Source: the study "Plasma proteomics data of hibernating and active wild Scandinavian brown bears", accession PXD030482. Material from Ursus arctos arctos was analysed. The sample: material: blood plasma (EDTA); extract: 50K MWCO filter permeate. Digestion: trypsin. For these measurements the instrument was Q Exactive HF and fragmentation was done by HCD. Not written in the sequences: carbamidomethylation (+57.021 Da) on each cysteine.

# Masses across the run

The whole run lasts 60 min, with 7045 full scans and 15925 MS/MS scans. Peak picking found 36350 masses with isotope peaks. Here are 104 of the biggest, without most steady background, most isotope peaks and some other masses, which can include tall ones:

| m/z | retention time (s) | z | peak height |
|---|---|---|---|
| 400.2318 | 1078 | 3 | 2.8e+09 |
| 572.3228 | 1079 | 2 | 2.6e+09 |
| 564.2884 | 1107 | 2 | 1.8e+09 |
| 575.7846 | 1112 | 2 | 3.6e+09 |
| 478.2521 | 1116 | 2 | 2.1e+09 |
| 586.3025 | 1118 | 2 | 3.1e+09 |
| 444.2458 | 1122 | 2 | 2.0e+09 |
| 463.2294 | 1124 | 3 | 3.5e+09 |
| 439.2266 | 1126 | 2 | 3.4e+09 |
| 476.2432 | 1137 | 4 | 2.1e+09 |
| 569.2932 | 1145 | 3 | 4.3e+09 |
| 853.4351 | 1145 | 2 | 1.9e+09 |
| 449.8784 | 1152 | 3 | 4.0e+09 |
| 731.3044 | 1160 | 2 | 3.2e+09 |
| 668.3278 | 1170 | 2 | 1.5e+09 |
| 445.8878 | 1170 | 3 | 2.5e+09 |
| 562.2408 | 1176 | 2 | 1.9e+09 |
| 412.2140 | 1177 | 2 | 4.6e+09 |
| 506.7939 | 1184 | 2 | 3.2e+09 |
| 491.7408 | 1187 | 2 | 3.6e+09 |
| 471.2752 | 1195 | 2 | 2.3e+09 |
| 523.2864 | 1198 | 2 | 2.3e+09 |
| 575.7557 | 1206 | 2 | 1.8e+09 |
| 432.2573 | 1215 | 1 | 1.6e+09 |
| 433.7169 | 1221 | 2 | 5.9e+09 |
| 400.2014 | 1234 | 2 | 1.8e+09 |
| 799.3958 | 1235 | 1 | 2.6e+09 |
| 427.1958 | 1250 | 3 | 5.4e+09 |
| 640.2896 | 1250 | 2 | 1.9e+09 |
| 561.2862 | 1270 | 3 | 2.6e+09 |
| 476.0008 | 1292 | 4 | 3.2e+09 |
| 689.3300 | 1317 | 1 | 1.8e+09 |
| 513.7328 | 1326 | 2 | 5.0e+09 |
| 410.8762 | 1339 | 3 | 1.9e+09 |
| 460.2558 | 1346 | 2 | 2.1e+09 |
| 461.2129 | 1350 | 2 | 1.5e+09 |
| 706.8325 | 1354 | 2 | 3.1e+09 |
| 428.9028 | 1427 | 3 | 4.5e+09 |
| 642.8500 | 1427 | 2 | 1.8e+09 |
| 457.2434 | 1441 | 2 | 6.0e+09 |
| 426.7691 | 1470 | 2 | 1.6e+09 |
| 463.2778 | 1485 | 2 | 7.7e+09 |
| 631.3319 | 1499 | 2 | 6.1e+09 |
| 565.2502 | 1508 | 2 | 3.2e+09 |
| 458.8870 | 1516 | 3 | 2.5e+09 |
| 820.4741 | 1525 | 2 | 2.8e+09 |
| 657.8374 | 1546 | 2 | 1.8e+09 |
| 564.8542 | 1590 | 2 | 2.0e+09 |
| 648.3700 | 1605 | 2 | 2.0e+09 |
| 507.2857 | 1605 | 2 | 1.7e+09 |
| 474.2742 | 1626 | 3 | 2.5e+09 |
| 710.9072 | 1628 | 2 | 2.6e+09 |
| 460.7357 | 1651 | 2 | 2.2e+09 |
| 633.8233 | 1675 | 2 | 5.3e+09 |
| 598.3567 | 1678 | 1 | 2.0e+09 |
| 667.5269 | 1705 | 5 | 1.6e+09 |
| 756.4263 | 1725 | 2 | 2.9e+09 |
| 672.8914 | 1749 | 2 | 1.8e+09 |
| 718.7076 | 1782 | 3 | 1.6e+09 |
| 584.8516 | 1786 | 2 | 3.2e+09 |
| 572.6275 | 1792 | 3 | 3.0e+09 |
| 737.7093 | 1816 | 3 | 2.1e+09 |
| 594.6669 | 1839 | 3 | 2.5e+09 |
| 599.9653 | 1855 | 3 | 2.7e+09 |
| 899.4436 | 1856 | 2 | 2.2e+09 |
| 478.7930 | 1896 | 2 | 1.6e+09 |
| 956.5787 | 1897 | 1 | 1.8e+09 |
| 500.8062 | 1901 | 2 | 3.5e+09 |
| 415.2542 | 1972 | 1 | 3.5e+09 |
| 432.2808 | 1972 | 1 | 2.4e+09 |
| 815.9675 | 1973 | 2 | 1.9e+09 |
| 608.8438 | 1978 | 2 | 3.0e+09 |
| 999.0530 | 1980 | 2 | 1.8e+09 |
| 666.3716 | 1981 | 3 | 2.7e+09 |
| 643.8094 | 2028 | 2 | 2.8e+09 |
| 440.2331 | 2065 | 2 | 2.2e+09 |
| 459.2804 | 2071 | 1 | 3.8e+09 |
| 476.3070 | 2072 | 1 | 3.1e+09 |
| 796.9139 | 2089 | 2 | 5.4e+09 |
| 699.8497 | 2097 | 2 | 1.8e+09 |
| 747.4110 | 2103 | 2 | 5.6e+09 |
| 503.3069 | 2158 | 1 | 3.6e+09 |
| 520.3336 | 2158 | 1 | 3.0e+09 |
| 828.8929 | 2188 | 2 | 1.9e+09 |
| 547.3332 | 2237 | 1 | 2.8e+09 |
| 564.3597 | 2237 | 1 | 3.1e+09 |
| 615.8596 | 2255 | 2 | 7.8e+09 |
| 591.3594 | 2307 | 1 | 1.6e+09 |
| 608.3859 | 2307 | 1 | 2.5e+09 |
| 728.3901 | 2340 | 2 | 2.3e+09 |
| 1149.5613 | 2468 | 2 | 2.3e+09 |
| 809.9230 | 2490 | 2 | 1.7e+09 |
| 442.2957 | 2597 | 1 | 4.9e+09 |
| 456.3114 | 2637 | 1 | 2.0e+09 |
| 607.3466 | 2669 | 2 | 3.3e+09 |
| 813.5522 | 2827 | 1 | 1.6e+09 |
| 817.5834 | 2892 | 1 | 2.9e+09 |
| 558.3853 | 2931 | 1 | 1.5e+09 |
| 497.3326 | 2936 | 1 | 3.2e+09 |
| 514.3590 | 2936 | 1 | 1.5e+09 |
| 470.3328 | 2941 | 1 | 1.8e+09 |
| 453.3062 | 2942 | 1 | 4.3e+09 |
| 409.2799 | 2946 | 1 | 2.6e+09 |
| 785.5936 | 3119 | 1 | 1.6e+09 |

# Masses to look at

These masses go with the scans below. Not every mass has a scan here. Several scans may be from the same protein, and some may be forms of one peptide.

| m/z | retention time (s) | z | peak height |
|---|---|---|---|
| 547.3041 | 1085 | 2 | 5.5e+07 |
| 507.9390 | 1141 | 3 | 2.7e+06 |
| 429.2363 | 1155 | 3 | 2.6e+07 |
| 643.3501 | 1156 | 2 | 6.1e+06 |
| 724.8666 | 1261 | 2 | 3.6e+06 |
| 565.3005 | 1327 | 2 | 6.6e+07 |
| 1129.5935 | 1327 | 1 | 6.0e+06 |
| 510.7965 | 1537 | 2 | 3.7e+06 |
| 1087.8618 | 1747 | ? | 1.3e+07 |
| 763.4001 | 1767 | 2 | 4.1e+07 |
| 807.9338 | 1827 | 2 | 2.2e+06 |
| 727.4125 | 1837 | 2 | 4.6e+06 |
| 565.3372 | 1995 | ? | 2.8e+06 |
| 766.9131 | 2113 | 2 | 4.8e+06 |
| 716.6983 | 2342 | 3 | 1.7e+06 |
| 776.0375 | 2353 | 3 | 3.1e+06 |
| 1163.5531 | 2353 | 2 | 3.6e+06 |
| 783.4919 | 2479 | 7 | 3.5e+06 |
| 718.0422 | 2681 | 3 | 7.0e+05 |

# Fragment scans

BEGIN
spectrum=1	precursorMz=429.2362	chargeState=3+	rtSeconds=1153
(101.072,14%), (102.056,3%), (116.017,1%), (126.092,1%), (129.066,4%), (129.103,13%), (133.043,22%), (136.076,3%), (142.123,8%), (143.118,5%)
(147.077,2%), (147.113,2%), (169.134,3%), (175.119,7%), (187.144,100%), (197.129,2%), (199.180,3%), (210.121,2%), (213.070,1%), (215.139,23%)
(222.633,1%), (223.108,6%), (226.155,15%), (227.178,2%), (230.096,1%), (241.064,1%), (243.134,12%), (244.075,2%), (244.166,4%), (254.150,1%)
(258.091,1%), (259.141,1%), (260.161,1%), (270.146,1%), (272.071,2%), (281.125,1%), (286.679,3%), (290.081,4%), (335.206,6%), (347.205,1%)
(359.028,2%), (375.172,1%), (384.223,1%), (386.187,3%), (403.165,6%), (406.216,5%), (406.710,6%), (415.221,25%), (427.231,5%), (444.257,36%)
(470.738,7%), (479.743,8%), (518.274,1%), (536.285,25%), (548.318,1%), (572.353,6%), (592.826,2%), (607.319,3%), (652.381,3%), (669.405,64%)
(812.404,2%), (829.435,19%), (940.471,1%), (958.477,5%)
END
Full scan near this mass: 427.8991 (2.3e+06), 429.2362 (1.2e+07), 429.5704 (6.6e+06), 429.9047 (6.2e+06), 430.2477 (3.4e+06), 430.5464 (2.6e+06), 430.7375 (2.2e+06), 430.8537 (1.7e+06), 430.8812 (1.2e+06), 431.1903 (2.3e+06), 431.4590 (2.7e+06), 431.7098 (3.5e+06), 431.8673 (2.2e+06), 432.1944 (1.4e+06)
Assignment: TILECPKPATR
Chance of being right: 99%
Source protein: Complement C3 (C3, A0A8M1FPW0, Ursus maritimus)
Fragment annotation: y1 (175.119); y3 (347.205); y4 (444.257); y4(2+) (222.633); y5 (572.353); y5(2+) (286.679); y6 (669.405); y6(2+) (335.206); y7 (829.435); y7(2+) (415.221); y8 (958.477); y8(2+) (479.743); y9(2+) (536.285); y10(2+) (592.826); b2 (215.139); y2-17 (259.141); y4-17 (427.231); y6-17 (652.381); y7-17 (812.404); y7-18(2+) (406.216); y7-17(2+) (406.710); y8-18 (940.471); y8-18(2+) (470.738); b2-18 (197.129); a2 (187.144); int. PK (226.155); int. CP-28 (230.096); int. LE (243.134); int. CP (258.091); int. PAT (270.146); int. EC-18 (272.071); int. EC (290.081); int. CPK (386.187); int. LEC (403.165); Imm-E (102.056); Imm-C(cam) (133.043)

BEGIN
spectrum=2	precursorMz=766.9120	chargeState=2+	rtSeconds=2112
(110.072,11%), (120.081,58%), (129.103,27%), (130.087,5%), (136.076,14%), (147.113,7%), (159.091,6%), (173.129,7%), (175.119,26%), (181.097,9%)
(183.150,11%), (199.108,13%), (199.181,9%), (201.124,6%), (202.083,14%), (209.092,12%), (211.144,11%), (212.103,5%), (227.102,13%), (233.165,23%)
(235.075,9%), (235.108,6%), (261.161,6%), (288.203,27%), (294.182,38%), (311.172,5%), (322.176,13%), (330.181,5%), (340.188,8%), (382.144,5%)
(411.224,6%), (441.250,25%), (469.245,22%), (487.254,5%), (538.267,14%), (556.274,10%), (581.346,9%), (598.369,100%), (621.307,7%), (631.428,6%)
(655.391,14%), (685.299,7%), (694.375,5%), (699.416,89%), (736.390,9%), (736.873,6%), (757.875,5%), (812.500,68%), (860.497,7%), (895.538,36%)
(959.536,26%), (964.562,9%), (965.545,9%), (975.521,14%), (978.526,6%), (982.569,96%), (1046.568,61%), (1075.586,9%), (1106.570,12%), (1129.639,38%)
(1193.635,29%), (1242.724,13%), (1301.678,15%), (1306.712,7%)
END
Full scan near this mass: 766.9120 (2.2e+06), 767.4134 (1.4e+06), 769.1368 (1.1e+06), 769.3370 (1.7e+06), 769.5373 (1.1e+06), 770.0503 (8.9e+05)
Assignment: EPLFSM[Oxidation]ITPNVLR
Chance of being right: 99%
Source protein: Complement C3 (C3, A0A8M1FPW0, Ursus maritimus)
Fragment annotation: y1 (175.119); y2 (288.203); y5 (598.369); y6 (699.416); y7 (812.500); y8 (959.536); y9 (1046.568); y10 (1193.635); y11 (1306.712); b2 (227.102); b3 (340.188); b4 (487.254); y5-17 (581.346); y8-64 (895.538); y9-64 (982.569); y10-64 (1129.639); y11-64 (1242.724); b2-18 (209.092); b3-18 (322.176); b4-18 (469.245); b5-18 (556.274); a2 (199.108); int. PL-28 (183.150); int. PL (211.144); int. PN (212.103); int. LF-28 (233.165); int. SM[Oxidation] (235.075); int. FS (235.108); int. LF (261.161); int. PNV (311.172); int. FSM[Oxidation] (382.144); Imm-F (120.081)

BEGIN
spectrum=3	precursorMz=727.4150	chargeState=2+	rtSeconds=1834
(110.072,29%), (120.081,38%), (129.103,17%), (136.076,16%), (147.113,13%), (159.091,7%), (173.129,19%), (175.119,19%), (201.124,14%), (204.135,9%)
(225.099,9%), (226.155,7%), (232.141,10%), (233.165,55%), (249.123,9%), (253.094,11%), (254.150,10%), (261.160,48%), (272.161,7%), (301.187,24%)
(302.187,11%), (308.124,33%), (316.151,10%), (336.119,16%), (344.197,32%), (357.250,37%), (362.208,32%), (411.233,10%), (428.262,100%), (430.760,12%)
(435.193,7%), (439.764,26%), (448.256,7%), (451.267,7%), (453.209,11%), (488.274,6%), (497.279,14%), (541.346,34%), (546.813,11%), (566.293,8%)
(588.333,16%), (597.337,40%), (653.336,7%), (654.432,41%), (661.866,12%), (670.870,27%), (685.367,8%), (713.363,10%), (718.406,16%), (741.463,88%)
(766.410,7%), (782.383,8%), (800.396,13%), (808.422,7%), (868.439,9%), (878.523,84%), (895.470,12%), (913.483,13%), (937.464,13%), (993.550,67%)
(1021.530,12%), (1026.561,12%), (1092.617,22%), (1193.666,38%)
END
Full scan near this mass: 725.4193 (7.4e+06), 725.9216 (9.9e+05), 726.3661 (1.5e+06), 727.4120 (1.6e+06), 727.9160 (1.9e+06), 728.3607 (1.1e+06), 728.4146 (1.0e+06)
Assignment: IFTVDHSLLPVGR
Chance of being right: 99%
Source protein: Complement C3 (C3, A0A8M1FPW0, Ursus maritimus)
Fragment annotation: y1 (175.119); y2 (232.141); y4 (428.262); y5 (541.346); y6 (654.432); y7 (741.463); y8 (878.523); y8(2+) (439.764); y9 (993.550); y9(2+) (497.279); y10 (1092.617); y10(2+) (546.813); y11 (1193.666); y11(2+) (597.337); y12(2+) (670.870); b2 (261.160); b3 (362.208); b6 (713.363); b7 (800.396); b8 (913.483); b9 (1026.561); y4-17 (411.233); y8-18(2+) (430.760); y9-18(2+) (488.274); y11-18(2+) (588.333); y12-18(2+) (661.866); b3-18 (344.197); b7-18 (782.383); b8-18 (895.470); a2 (233.165); a6 (685.367); precursor-18(2+) (718.406); int. TV-28 (173.129); int. TV (201.124); int. HS (225.099); int. FT (249.123); int. DH (253.094); int. PVG (254.150); int. TVD (316.151); int. HSLL (451.267); int. TVDH (453.209); Imm-H (110.072); Imm-F (120.081)

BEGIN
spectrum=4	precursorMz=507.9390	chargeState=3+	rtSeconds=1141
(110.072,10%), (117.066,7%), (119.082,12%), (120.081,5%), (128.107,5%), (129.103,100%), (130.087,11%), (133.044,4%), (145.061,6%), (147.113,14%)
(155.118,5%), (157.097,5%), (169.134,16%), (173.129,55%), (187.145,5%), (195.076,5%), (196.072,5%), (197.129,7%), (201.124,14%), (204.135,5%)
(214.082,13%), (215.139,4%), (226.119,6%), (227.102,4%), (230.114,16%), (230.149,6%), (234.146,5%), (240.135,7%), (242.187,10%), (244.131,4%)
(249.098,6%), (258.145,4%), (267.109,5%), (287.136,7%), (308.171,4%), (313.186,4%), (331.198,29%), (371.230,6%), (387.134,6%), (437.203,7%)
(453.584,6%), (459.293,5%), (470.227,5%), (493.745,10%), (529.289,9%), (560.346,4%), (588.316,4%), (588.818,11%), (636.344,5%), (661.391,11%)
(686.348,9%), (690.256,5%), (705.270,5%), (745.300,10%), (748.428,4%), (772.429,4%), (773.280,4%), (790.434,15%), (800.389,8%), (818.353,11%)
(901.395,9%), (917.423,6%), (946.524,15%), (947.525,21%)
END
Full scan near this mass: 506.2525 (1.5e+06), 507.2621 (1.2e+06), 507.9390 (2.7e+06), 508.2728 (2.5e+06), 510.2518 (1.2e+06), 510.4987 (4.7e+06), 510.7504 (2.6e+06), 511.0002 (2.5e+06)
Assignment: TVAVHTLNPQQEGK
Chance of being right: 85%
Source protein: Complement C3 (C3, A0A8M1FPW0, Ursus maritimus)
Fragment annotation: y1 (147.113); y2 (204.135); y6 (686.348); y7 (800.389); b2 (201.124); b4 (371.230); y1-18 (129.103); y1-17 (130.087); a2 (173.129); int. AVH (308.171); Imm-H (110.072)

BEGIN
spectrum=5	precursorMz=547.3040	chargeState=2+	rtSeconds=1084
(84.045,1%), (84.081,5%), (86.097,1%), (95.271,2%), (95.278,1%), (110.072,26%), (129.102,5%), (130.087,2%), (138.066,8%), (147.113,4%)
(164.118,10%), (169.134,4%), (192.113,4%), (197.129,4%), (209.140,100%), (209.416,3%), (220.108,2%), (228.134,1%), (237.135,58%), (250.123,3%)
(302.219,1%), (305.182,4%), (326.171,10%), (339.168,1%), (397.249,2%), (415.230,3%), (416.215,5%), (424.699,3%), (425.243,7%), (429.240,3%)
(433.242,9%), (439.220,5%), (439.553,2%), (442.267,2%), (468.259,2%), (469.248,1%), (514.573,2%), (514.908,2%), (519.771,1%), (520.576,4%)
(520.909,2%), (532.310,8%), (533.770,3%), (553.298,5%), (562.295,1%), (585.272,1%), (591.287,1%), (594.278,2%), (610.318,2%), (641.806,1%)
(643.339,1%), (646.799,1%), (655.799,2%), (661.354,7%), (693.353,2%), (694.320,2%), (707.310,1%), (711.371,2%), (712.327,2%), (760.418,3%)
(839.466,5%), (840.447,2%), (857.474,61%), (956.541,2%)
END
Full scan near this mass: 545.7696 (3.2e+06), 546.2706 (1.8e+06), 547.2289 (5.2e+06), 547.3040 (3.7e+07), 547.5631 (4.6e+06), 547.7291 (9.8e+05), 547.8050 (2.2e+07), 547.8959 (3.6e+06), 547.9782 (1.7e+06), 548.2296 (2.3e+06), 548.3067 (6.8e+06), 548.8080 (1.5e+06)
Assignment: HVPVEVQGTK
Chance of being right: 99%
Source protein: Complement C3 (C3, A0A8M1FPW0, Ursus maritimus)
Fragment annotation: y1 (147.113); y3 (305.182); y4 (433.242); y5 (532.310); y7 (760.418); y8 (857.474); y8(2+) (429.240); y9 (956.541); b2 (237.135); b5 (562.295); y1-18 (129.102); y1-17 (130.087); y4-18 (415.230); y4-17 (416.215); y6-18 (643.339); y8-18 (839.466); y8-17 (840.447); a2 (209.140); int. VP-28 (169.134); int. VP (197.129); int. VQ (228.134); int. PVE (326.171); int. VPVE (425.243); int. PVEVQ (553.298); int. PVEVQG (610.318); Imm-E-18 (84.045); Imm-K-17 (84.081); Imm-H (110.072)

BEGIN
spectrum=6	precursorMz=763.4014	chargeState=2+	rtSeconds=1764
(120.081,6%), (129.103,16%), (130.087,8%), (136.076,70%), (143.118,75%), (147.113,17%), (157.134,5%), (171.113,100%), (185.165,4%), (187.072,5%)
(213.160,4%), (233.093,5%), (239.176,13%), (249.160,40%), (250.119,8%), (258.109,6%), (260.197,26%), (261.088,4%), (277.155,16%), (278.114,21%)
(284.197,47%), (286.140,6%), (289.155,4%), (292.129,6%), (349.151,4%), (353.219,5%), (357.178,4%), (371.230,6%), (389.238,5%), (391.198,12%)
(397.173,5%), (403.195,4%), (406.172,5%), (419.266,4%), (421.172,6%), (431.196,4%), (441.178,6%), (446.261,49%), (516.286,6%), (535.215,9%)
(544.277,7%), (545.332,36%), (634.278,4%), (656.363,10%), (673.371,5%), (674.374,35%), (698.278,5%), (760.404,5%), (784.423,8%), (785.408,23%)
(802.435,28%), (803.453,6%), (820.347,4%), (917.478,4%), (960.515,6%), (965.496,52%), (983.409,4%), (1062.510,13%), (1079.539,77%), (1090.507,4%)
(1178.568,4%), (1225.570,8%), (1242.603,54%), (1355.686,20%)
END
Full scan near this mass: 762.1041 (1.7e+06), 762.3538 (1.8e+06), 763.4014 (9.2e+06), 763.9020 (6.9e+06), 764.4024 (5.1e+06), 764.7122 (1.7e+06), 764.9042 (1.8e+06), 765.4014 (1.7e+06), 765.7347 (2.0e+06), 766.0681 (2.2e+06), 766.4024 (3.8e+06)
Assignment: AVLYNYQEVGELK
Chance of being right: 99%
Source protein: Complement C3 (C3, A0A8M1FPW0, Ursus maritimus)
Fragment annotation: y1 (147.113); y2 (260.197); y3 (389.238); y4 (446.261); y5 (545.332); y6 (674.374); y7 (802.435); y8 (965.496); y9 (1079.539); y10 (1242.603); y11 (1355.686); b2 (171.113); b3 (284.197); y1-18 (129.103); y1-17 (130.087); y3-18 (371.230); y6-18 (656.363); y7-18 (784.423); y7-17 (785.408); y10-17 (1225.570); b5-17 (544.277); a2 (143.118); int. VL-28 (185.165); int. GE (187.072); int. VL (213.160); int. LY-28 (249.160); int. YN-28 (250.119); int. QE (258.109); int. LY (277.155); int. YN (278.114); int. EVG (286.140); int. YQ (292.129); int. QEV (357.178); int. LYN (391.198); int. NYQ (406.172); int. YQE (421.172); int. YNY (441.178); int. NYQE (535.215); Imm-Y (136.076)

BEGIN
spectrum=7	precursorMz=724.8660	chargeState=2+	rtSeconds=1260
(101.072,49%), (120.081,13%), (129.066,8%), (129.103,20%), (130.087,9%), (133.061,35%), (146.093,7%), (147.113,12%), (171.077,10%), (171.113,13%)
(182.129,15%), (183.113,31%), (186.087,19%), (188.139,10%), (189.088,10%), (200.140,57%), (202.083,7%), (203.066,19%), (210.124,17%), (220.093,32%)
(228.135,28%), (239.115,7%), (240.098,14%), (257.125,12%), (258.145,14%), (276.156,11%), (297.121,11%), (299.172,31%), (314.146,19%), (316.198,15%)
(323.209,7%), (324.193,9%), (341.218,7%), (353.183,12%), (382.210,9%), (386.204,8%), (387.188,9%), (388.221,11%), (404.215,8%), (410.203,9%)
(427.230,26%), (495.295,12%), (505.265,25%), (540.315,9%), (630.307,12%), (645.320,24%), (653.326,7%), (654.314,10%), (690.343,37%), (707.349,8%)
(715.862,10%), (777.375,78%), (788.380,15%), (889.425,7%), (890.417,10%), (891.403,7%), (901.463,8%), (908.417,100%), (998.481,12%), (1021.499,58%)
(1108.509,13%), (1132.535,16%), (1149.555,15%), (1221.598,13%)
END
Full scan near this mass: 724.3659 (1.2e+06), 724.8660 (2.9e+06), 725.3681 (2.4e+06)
Assignment: QVLSNEKTDLTSN
Chance of being right: 90%
Source protein: Complement C3 (C3, A0A8M1FPW0, Ursus maritimus)
Fragment annotation: y1 (133.061); y2 (220.093); y10 (1108.509); y11 (1221.598); b2 (228.135); b3 (341.218); y2-18 (202.083); y2-17 (203.066); y8-18 (889.425); y8-17 (890.417); b2-18 (210.124); b3-18 (323.209); b3-17 (324.193); b6-18 (653.326); b6-17 (654.314); b9-17 (998.481); a1 (101.072); a2 (200.140); precursor-18(2+) (715.862)

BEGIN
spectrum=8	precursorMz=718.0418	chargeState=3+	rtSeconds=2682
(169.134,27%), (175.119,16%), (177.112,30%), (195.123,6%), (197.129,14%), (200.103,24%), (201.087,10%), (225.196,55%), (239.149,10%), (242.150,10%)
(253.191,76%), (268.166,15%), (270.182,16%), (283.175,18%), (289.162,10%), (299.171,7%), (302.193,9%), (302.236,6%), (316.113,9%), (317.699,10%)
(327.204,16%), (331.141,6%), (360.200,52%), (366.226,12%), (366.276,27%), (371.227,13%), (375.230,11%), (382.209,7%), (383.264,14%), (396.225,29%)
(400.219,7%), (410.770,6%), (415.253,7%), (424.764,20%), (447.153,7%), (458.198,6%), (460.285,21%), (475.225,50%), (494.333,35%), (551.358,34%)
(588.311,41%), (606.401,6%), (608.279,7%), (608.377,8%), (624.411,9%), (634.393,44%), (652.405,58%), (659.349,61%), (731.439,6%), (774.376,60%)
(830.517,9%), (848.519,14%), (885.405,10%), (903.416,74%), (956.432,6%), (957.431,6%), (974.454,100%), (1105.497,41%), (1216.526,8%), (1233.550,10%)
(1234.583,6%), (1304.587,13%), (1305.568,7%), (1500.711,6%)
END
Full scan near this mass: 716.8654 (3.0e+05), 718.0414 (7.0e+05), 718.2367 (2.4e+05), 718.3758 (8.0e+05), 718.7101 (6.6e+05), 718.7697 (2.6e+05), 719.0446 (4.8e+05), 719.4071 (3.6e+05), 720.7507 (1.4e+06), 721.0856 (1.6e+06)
Assignment: [Delta:H(2)C(2)]-ILLQGTPVAQMAEDAIDANR
Chance of being right: 80%
Source protein: Complement C3 (C3, A0A8M1FPW0, Ursus maritimus), if the peptide is right
Fragment annotation: y1 (175.119); y2 (289.162); y3 (360.200); y4 (475.225); y5 (588.311); y6 (659.349); y7 (774.376); y8 (903.416); y9 (974.454); y10 (1105.497); y11 (1233.550); y12 (1304.587); y14 (1500.711); b2 (253.191); b3 (366.276); b4 (494.333); b5 (551.358); b6 (652.405); b8 (848.519); y4-17 (458.198); y8-18 (885.405); y9-18 (956.432); y9-17 (957.431); y11-17 (1216.526); y11-18(2+) (608.279); b6-18 (634.393); b7-18 (731.439); b8-18 (830.517); a2 (225.196); a6 (624.411); int. PV-28 (169.134); int. PV (197.129); int. AQ (200.103); int. AE (201.087); int. LQ (242.150); int. PVA (268.166); int. LQG (299.171); int. AED (316.113); int. AQM (331.141); int. PVAQ (396.225); int. LQGT (400.219); int. MAED (447.153)

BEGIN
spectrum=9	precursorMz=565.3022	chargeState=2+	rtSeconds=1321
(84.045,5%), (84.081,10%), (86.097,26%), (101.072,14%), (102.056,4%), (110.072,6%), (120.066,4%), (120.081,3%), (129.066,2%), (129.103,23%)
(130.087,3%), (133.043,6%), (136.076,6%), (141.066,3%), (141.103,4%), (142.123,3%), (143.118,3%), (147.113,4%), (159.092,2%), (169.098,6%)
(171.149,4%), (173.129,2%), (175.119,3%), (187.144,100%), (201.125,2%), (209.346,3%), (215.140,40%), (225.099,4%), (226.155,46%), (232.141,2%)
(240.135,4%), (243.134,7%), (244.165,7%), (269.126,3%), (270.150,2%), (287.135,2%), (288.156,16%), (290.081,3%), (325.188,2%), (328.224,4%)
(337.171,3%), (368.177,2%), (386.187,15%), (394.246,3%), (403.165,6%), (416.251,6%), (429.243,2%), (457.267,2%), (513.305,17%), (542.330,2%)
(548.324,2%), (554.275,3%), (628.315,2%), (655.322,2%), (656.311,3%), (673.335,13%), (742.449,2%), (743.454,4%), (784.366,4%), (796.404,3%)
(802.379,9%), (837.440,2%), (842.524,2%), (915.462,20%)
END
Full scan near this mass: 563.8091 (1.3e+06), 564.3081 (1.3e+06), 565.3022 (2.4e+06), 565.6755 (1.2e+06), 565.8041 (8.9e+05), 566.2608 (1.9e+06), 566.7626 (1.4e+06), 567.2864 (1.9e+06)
Against scan 1, the neutral mass is about 156.10 Da lighter. Recurring here: scan 1's b2. Shifted by that mass, divided by the ion's charge: scan 1's y4 to 288.156 (y3 here), y5 to 416.251 (y4 here), y6 to 513.305 (y5 here), y7 to 673.335 (y6 here), y7(2+) to 337.171 (y6(2+) here).
Assignment: TILECPKPAT
Chance of being right: 99%
Source protein: Complement C3 (C3, A0A8M1FPW0, Ursus maritimus)
Fragment annotation: y1 (120.066); y3 (288.156); y4 (416.251); y5 (513.305); y6 (673.335); y6(2+) (337.171); y7 (802.379); y8 (915.462); b2 (215.140); b3 (328.224); b4 (457.267); y1-18 (102.056); y6-18 (655.322); y6-17 (656.311); y7-18 (784.366); a2 (187.144); int. PA-28 (141.103); int. PA (169.098); int. PK (226.155); int. LE (243.134); int. EC (290.081); int. CPK (386.187); int. PKPA (394.246); int. LEC (403.165); Imm-E-18 (84.045); Imm-K-17 (84.081); Imm-L/I (86.097); Imm-C(cam) (133.043)

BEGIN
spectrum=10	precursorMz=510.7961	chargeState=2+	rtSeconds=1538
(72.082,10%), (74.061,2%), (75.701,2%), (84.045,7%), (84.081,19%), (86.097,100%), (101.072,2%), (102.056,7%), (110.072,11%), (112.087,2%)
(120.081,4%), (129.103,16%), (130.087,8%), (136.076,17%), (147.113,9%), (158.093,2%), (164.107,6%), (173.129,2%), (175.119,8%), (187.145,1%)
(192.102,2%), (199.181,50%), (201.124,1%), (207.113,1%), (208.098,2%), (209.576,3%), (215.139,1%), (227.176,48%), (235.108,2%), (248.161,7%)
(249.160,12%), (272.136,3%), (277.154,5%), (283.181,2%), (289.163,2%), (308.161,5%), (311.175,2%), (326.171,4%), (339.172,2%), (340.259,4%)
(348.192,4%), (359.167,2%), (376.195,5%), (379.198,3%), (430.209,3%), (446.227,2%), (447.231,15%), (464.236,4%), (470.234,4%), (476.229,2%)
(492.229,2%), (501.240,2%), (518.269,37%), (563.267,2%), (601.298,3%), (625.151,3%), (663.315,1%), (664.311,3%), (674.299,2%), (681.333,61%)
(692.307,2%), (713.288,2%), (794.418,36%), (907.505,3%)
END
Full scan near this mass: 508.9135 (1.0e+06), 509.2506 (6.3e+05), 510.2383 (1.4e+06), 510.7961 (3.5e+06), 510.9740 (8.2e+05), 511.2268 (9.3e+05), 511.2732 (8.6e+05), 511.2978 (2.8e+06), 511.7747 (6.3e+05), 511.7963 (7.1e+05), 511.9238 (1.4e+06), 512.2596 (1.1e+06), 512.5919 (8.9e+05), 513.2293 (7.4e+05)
Assignment: LLIYAASNR
Chance of being right: 99%
Source protein: Ig-like domain-containing protein (A0A452TS99, Ursus maritimus)
Fragment annotation: y1 (175.119); y2 (289.163); y3 (376.195); y4 (447.231); y5 (518.269); y6 (681.333); y7 (794.418); y8 (907.505); b2 (227.176); b3 (340.259); y1-17 (158.093); y2-17 (272.136); y3-17 (359.167); y4-17 (430.209); y5-17 (501.240); y6-17 (664.311); a2 (199.181); int. YA-28 (207.113); int. YA (235.108); int. IY-28 (249.160); int. IY (277.154); int. IYA (348.192); Imm-L/I (86.097); Imm-R-17 (112.087); Imm-Y (136.076)

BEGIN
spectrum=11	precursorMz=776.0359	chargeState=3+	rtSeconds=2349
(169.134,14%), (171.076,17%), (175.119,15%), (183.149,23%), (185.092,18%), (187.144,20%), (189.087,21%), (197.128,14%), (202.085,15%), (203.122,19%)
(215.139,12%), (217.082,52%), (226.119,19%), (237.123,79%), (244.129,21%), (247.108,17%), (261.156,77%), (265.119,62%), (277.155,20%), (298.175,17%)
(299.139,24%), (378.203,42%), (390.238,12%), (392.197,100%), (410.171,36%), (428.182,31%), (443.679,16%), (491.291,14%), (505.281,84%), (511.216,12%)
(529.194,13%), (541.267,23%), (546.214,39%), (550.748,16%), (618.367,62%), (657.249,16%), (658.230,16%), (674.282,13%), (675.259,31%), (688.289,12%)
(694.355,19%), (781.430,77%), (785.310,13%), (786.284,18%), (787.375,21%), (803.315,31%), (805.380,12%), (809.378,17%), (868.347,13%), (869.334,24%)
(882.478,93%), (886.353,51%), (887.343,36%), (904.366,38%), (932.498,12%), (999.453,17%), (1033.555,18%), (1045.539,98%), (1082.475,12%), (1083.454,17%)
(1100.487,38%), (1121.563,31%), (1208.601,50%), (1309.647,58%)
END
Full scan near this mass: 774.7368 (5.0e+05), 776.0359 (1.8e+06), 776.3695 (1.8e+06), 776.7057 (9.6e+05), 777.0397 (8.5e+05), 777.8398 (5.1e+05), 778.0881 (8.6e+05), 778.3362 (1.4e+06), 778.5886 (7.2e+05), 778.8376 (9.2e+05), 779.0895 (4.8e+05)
Assignment: TDSNQEQTITYYTYLIMNK
Chance of being right: 99%
Source protein: Complement C3 (C3, A0A8M1FPW0, Ursus maritimus)
Fragment annotation: y2 (261.156); y3 (392.197); y4 (505.281); y5 (618.367); y6 (781.430); y7 (882.478); y8 (1045.539); y9 (1208.601); y10 (1309.647); b2 (217.082); b5 (546.214); b6 (675.259); b7 (803.315); b8 (904.366); y2-17 (244.129); b5-17 (529.194); b6-18 (657.249); b6-17 (658.230); b7-18 (785.310); b7-17 (786.284); b8-18 (886.353); b8-17 (887.343); b10-18 (1100.487); a2 (189.087); int. TI-28 (187.144); int. TI-18 (197.128); int. SN (202.085); int. TI (215.139); int. TY-28 (237.123); int. TY-18 (247.108); int. TY (265.119); int. YL (277.155); int. ITY (378.203); int. YLI (390.238); int. TYY-18 (410.171); int. TYY (428.182); int. ITYY (541.267)

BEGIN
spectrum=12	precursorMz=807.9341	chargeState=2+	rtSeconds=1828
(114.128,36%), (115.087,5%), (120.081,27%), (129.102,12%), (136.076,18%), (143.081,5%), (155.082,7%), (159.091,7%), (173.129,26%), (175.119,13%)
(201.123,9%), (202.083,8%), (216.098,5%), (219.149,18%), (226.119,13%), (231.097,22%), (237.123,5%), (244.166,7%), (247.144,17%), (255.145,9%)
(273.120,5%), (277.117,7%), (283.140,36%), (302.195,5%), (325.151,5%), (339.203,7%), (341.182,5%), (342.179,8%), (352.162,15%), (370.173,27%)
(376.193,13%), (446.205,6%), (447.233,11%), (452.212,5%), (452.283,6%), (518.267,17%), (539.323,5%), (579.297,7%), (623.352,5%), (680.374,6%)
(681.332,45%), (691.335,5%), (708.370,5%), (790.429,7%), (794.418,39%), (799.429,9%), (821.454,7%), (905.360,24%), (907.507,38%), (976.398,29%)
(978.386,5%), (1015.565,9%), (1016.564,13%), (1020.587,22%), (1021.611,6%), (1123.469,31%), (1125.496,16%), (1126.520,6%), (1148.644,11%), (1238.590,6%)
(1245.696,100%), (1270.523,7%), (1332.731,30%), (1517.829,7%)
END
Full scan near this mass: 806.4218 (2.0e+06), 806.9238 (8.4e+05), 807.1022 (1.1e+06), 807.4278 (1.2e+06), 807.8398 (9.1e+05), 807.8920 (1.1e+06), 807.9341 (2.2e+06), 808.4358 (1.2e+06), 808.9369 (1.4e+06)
Compared with scan 10, this peptide measures about 594.28 Da heavier. Recurring here: that scan's y1, y3, y4, y5, y6, y7 and y8. Moved by the same mass: scan 10's b2 to 821.454 (b8 here).
Assignment: PGQSPQLLIYAASNR
Chance of being right: 99%
Source protein: Ig-like domain-containing protein (A0A452TS99, Ursus maritimus)
Fragment annotation: y1 (175.119); y3 (376.193); y4 (447.233); y5 (518.267); y6 (681.332); y7 (794.418); y8 (907.507); y9 (1020.587); y10 (1148.644); y11 (1245.696); y11(2+) (623.352); y12 (1332.731); b2 (155.082); b3 (283.140); b4 (370.173); b7 (708.370); b8 (821.454); b4-18 (352.162); a3 (255.145); a4 (342.179); a7 (680.374); precursor-17(2+) (799.429); int. AA-28 (115.087); int. AA (143.081); int. SN (202.083); int. QS (216.098); int. PQ (226.119); int. GQS (273.120); int. PQL (339.203); Imm-Y (136.076)

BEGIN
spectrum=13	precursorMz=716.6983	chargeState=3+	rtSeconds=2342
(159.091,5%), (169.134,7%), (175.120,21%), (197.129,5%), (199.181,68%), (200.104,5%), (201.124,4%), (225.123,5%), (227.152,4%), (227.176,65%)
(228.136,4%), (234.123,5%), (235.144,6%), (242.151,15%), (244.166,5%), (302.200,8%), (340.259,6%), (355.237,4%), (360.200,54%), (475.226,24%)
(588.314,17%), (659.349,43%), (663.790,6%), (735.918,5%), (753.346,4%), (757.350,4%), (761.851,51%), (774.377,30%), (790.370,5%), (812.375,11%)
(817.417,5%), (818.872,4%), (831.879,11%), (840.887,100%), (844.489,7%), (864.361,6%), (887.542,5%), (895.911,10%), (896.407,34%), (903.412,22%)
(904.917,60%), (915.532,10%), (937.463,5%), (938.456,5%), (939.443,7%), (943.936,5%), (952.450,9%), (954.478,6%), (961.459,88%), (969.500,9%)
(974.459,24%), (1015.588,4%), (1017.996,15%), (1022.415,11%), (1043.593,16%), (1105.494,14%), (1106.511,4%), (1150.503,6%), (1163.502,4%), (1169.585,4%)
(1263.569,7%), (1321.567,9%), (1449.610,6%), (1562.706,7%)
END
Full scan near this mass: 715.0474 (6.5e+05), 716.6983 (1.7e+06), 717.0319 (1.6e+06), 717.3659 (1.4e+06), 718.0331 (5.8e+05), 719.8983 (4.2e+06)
Assignment: no reliable match

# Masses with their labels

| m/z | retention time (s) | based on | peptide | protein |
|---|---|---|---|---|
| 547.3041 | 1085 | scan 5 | HVPVEVQGTK | Complement C3 (A0A8M1FPW0) |
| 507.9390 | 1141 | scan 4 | TVAVHTLNPQQEGK | Complement C3 (A0A8M1FPW0) |
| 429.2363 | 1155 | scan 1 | TILECPKPATR | Complement C3 (A0A8M1FPW0) |
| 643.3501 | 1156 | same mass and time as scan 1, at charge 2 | TILECPKPATR | Complement C3 (A0A8M1FPW0) |
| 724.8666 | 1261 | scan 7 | QVLSNEKTDLTSN | Complement C3 (A0A8M1FPW0) |
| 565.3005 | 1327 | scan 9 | TILECPKPAT | Complement C3 (A0A8M1FPW0) |
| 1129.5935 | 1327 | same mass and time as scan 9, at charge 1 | TILECPKPAT | Complement C3 (A0A8M1FPW0) |
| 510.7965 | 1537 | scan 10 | LLIYAASNR | Ig-like domain-containing protein (A0A452TS99) |
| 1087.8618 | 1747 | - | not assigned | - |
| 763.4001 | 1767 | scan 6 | AVLYNYQEVGELK | Complement C3 (A0A8M1FPW0) |
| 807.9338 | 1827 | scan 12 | PGQSPQLLIYAASNR | Ig-like domain-containing protein (A0A452TS99) |
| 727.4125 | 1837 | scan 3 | IFTVDHSLLPVGR | Complement C3 (A0A8M1FPW0) |
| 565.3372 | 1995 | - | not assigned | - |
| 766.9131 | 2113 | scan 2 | EPLFSM[Oxidation]ITPNVLR | Complement C3 (A0A8M1FPW0) |
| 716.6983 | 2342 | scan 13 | not assigned | - |
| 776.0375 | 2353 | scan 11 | TDSNQEQTITYYTYLIMNK | Complement C3 (A0A8M1FPW0) |
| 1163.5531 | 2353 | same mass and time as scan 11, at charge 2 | TDSNQEQTITYYTYLIMNK | Complement C3 (A0A8M1FPW0) |
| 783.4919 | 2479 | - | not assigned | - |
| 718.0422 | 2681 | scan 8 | [Delta:H(2)C(2)]-ILLQGTPVAQMAEDAIDANR (uncertain) | Complement C3 (A0A8M1FPW0), if the peptide is right |

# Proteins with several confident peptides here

- Scans 1, 2, 3, 4, 5, 6, 7, 9 and 11: 9 peptides of Complement C3 (C3, A0A8M1FPW0, Ursus maritimus). These scans cover residues 24-36, 68-80, 149-161, 386-395, 478-496, 657-667, 850-862 and 942-955 of its 1663 residues. Scan 8 may belong here too.
- Scans 10 and 12: 2 peptides of Ig-like domain-containing protein (A0A452TS99, Ursus maritimus). These scans cover residues 45-59 of its 106 residues.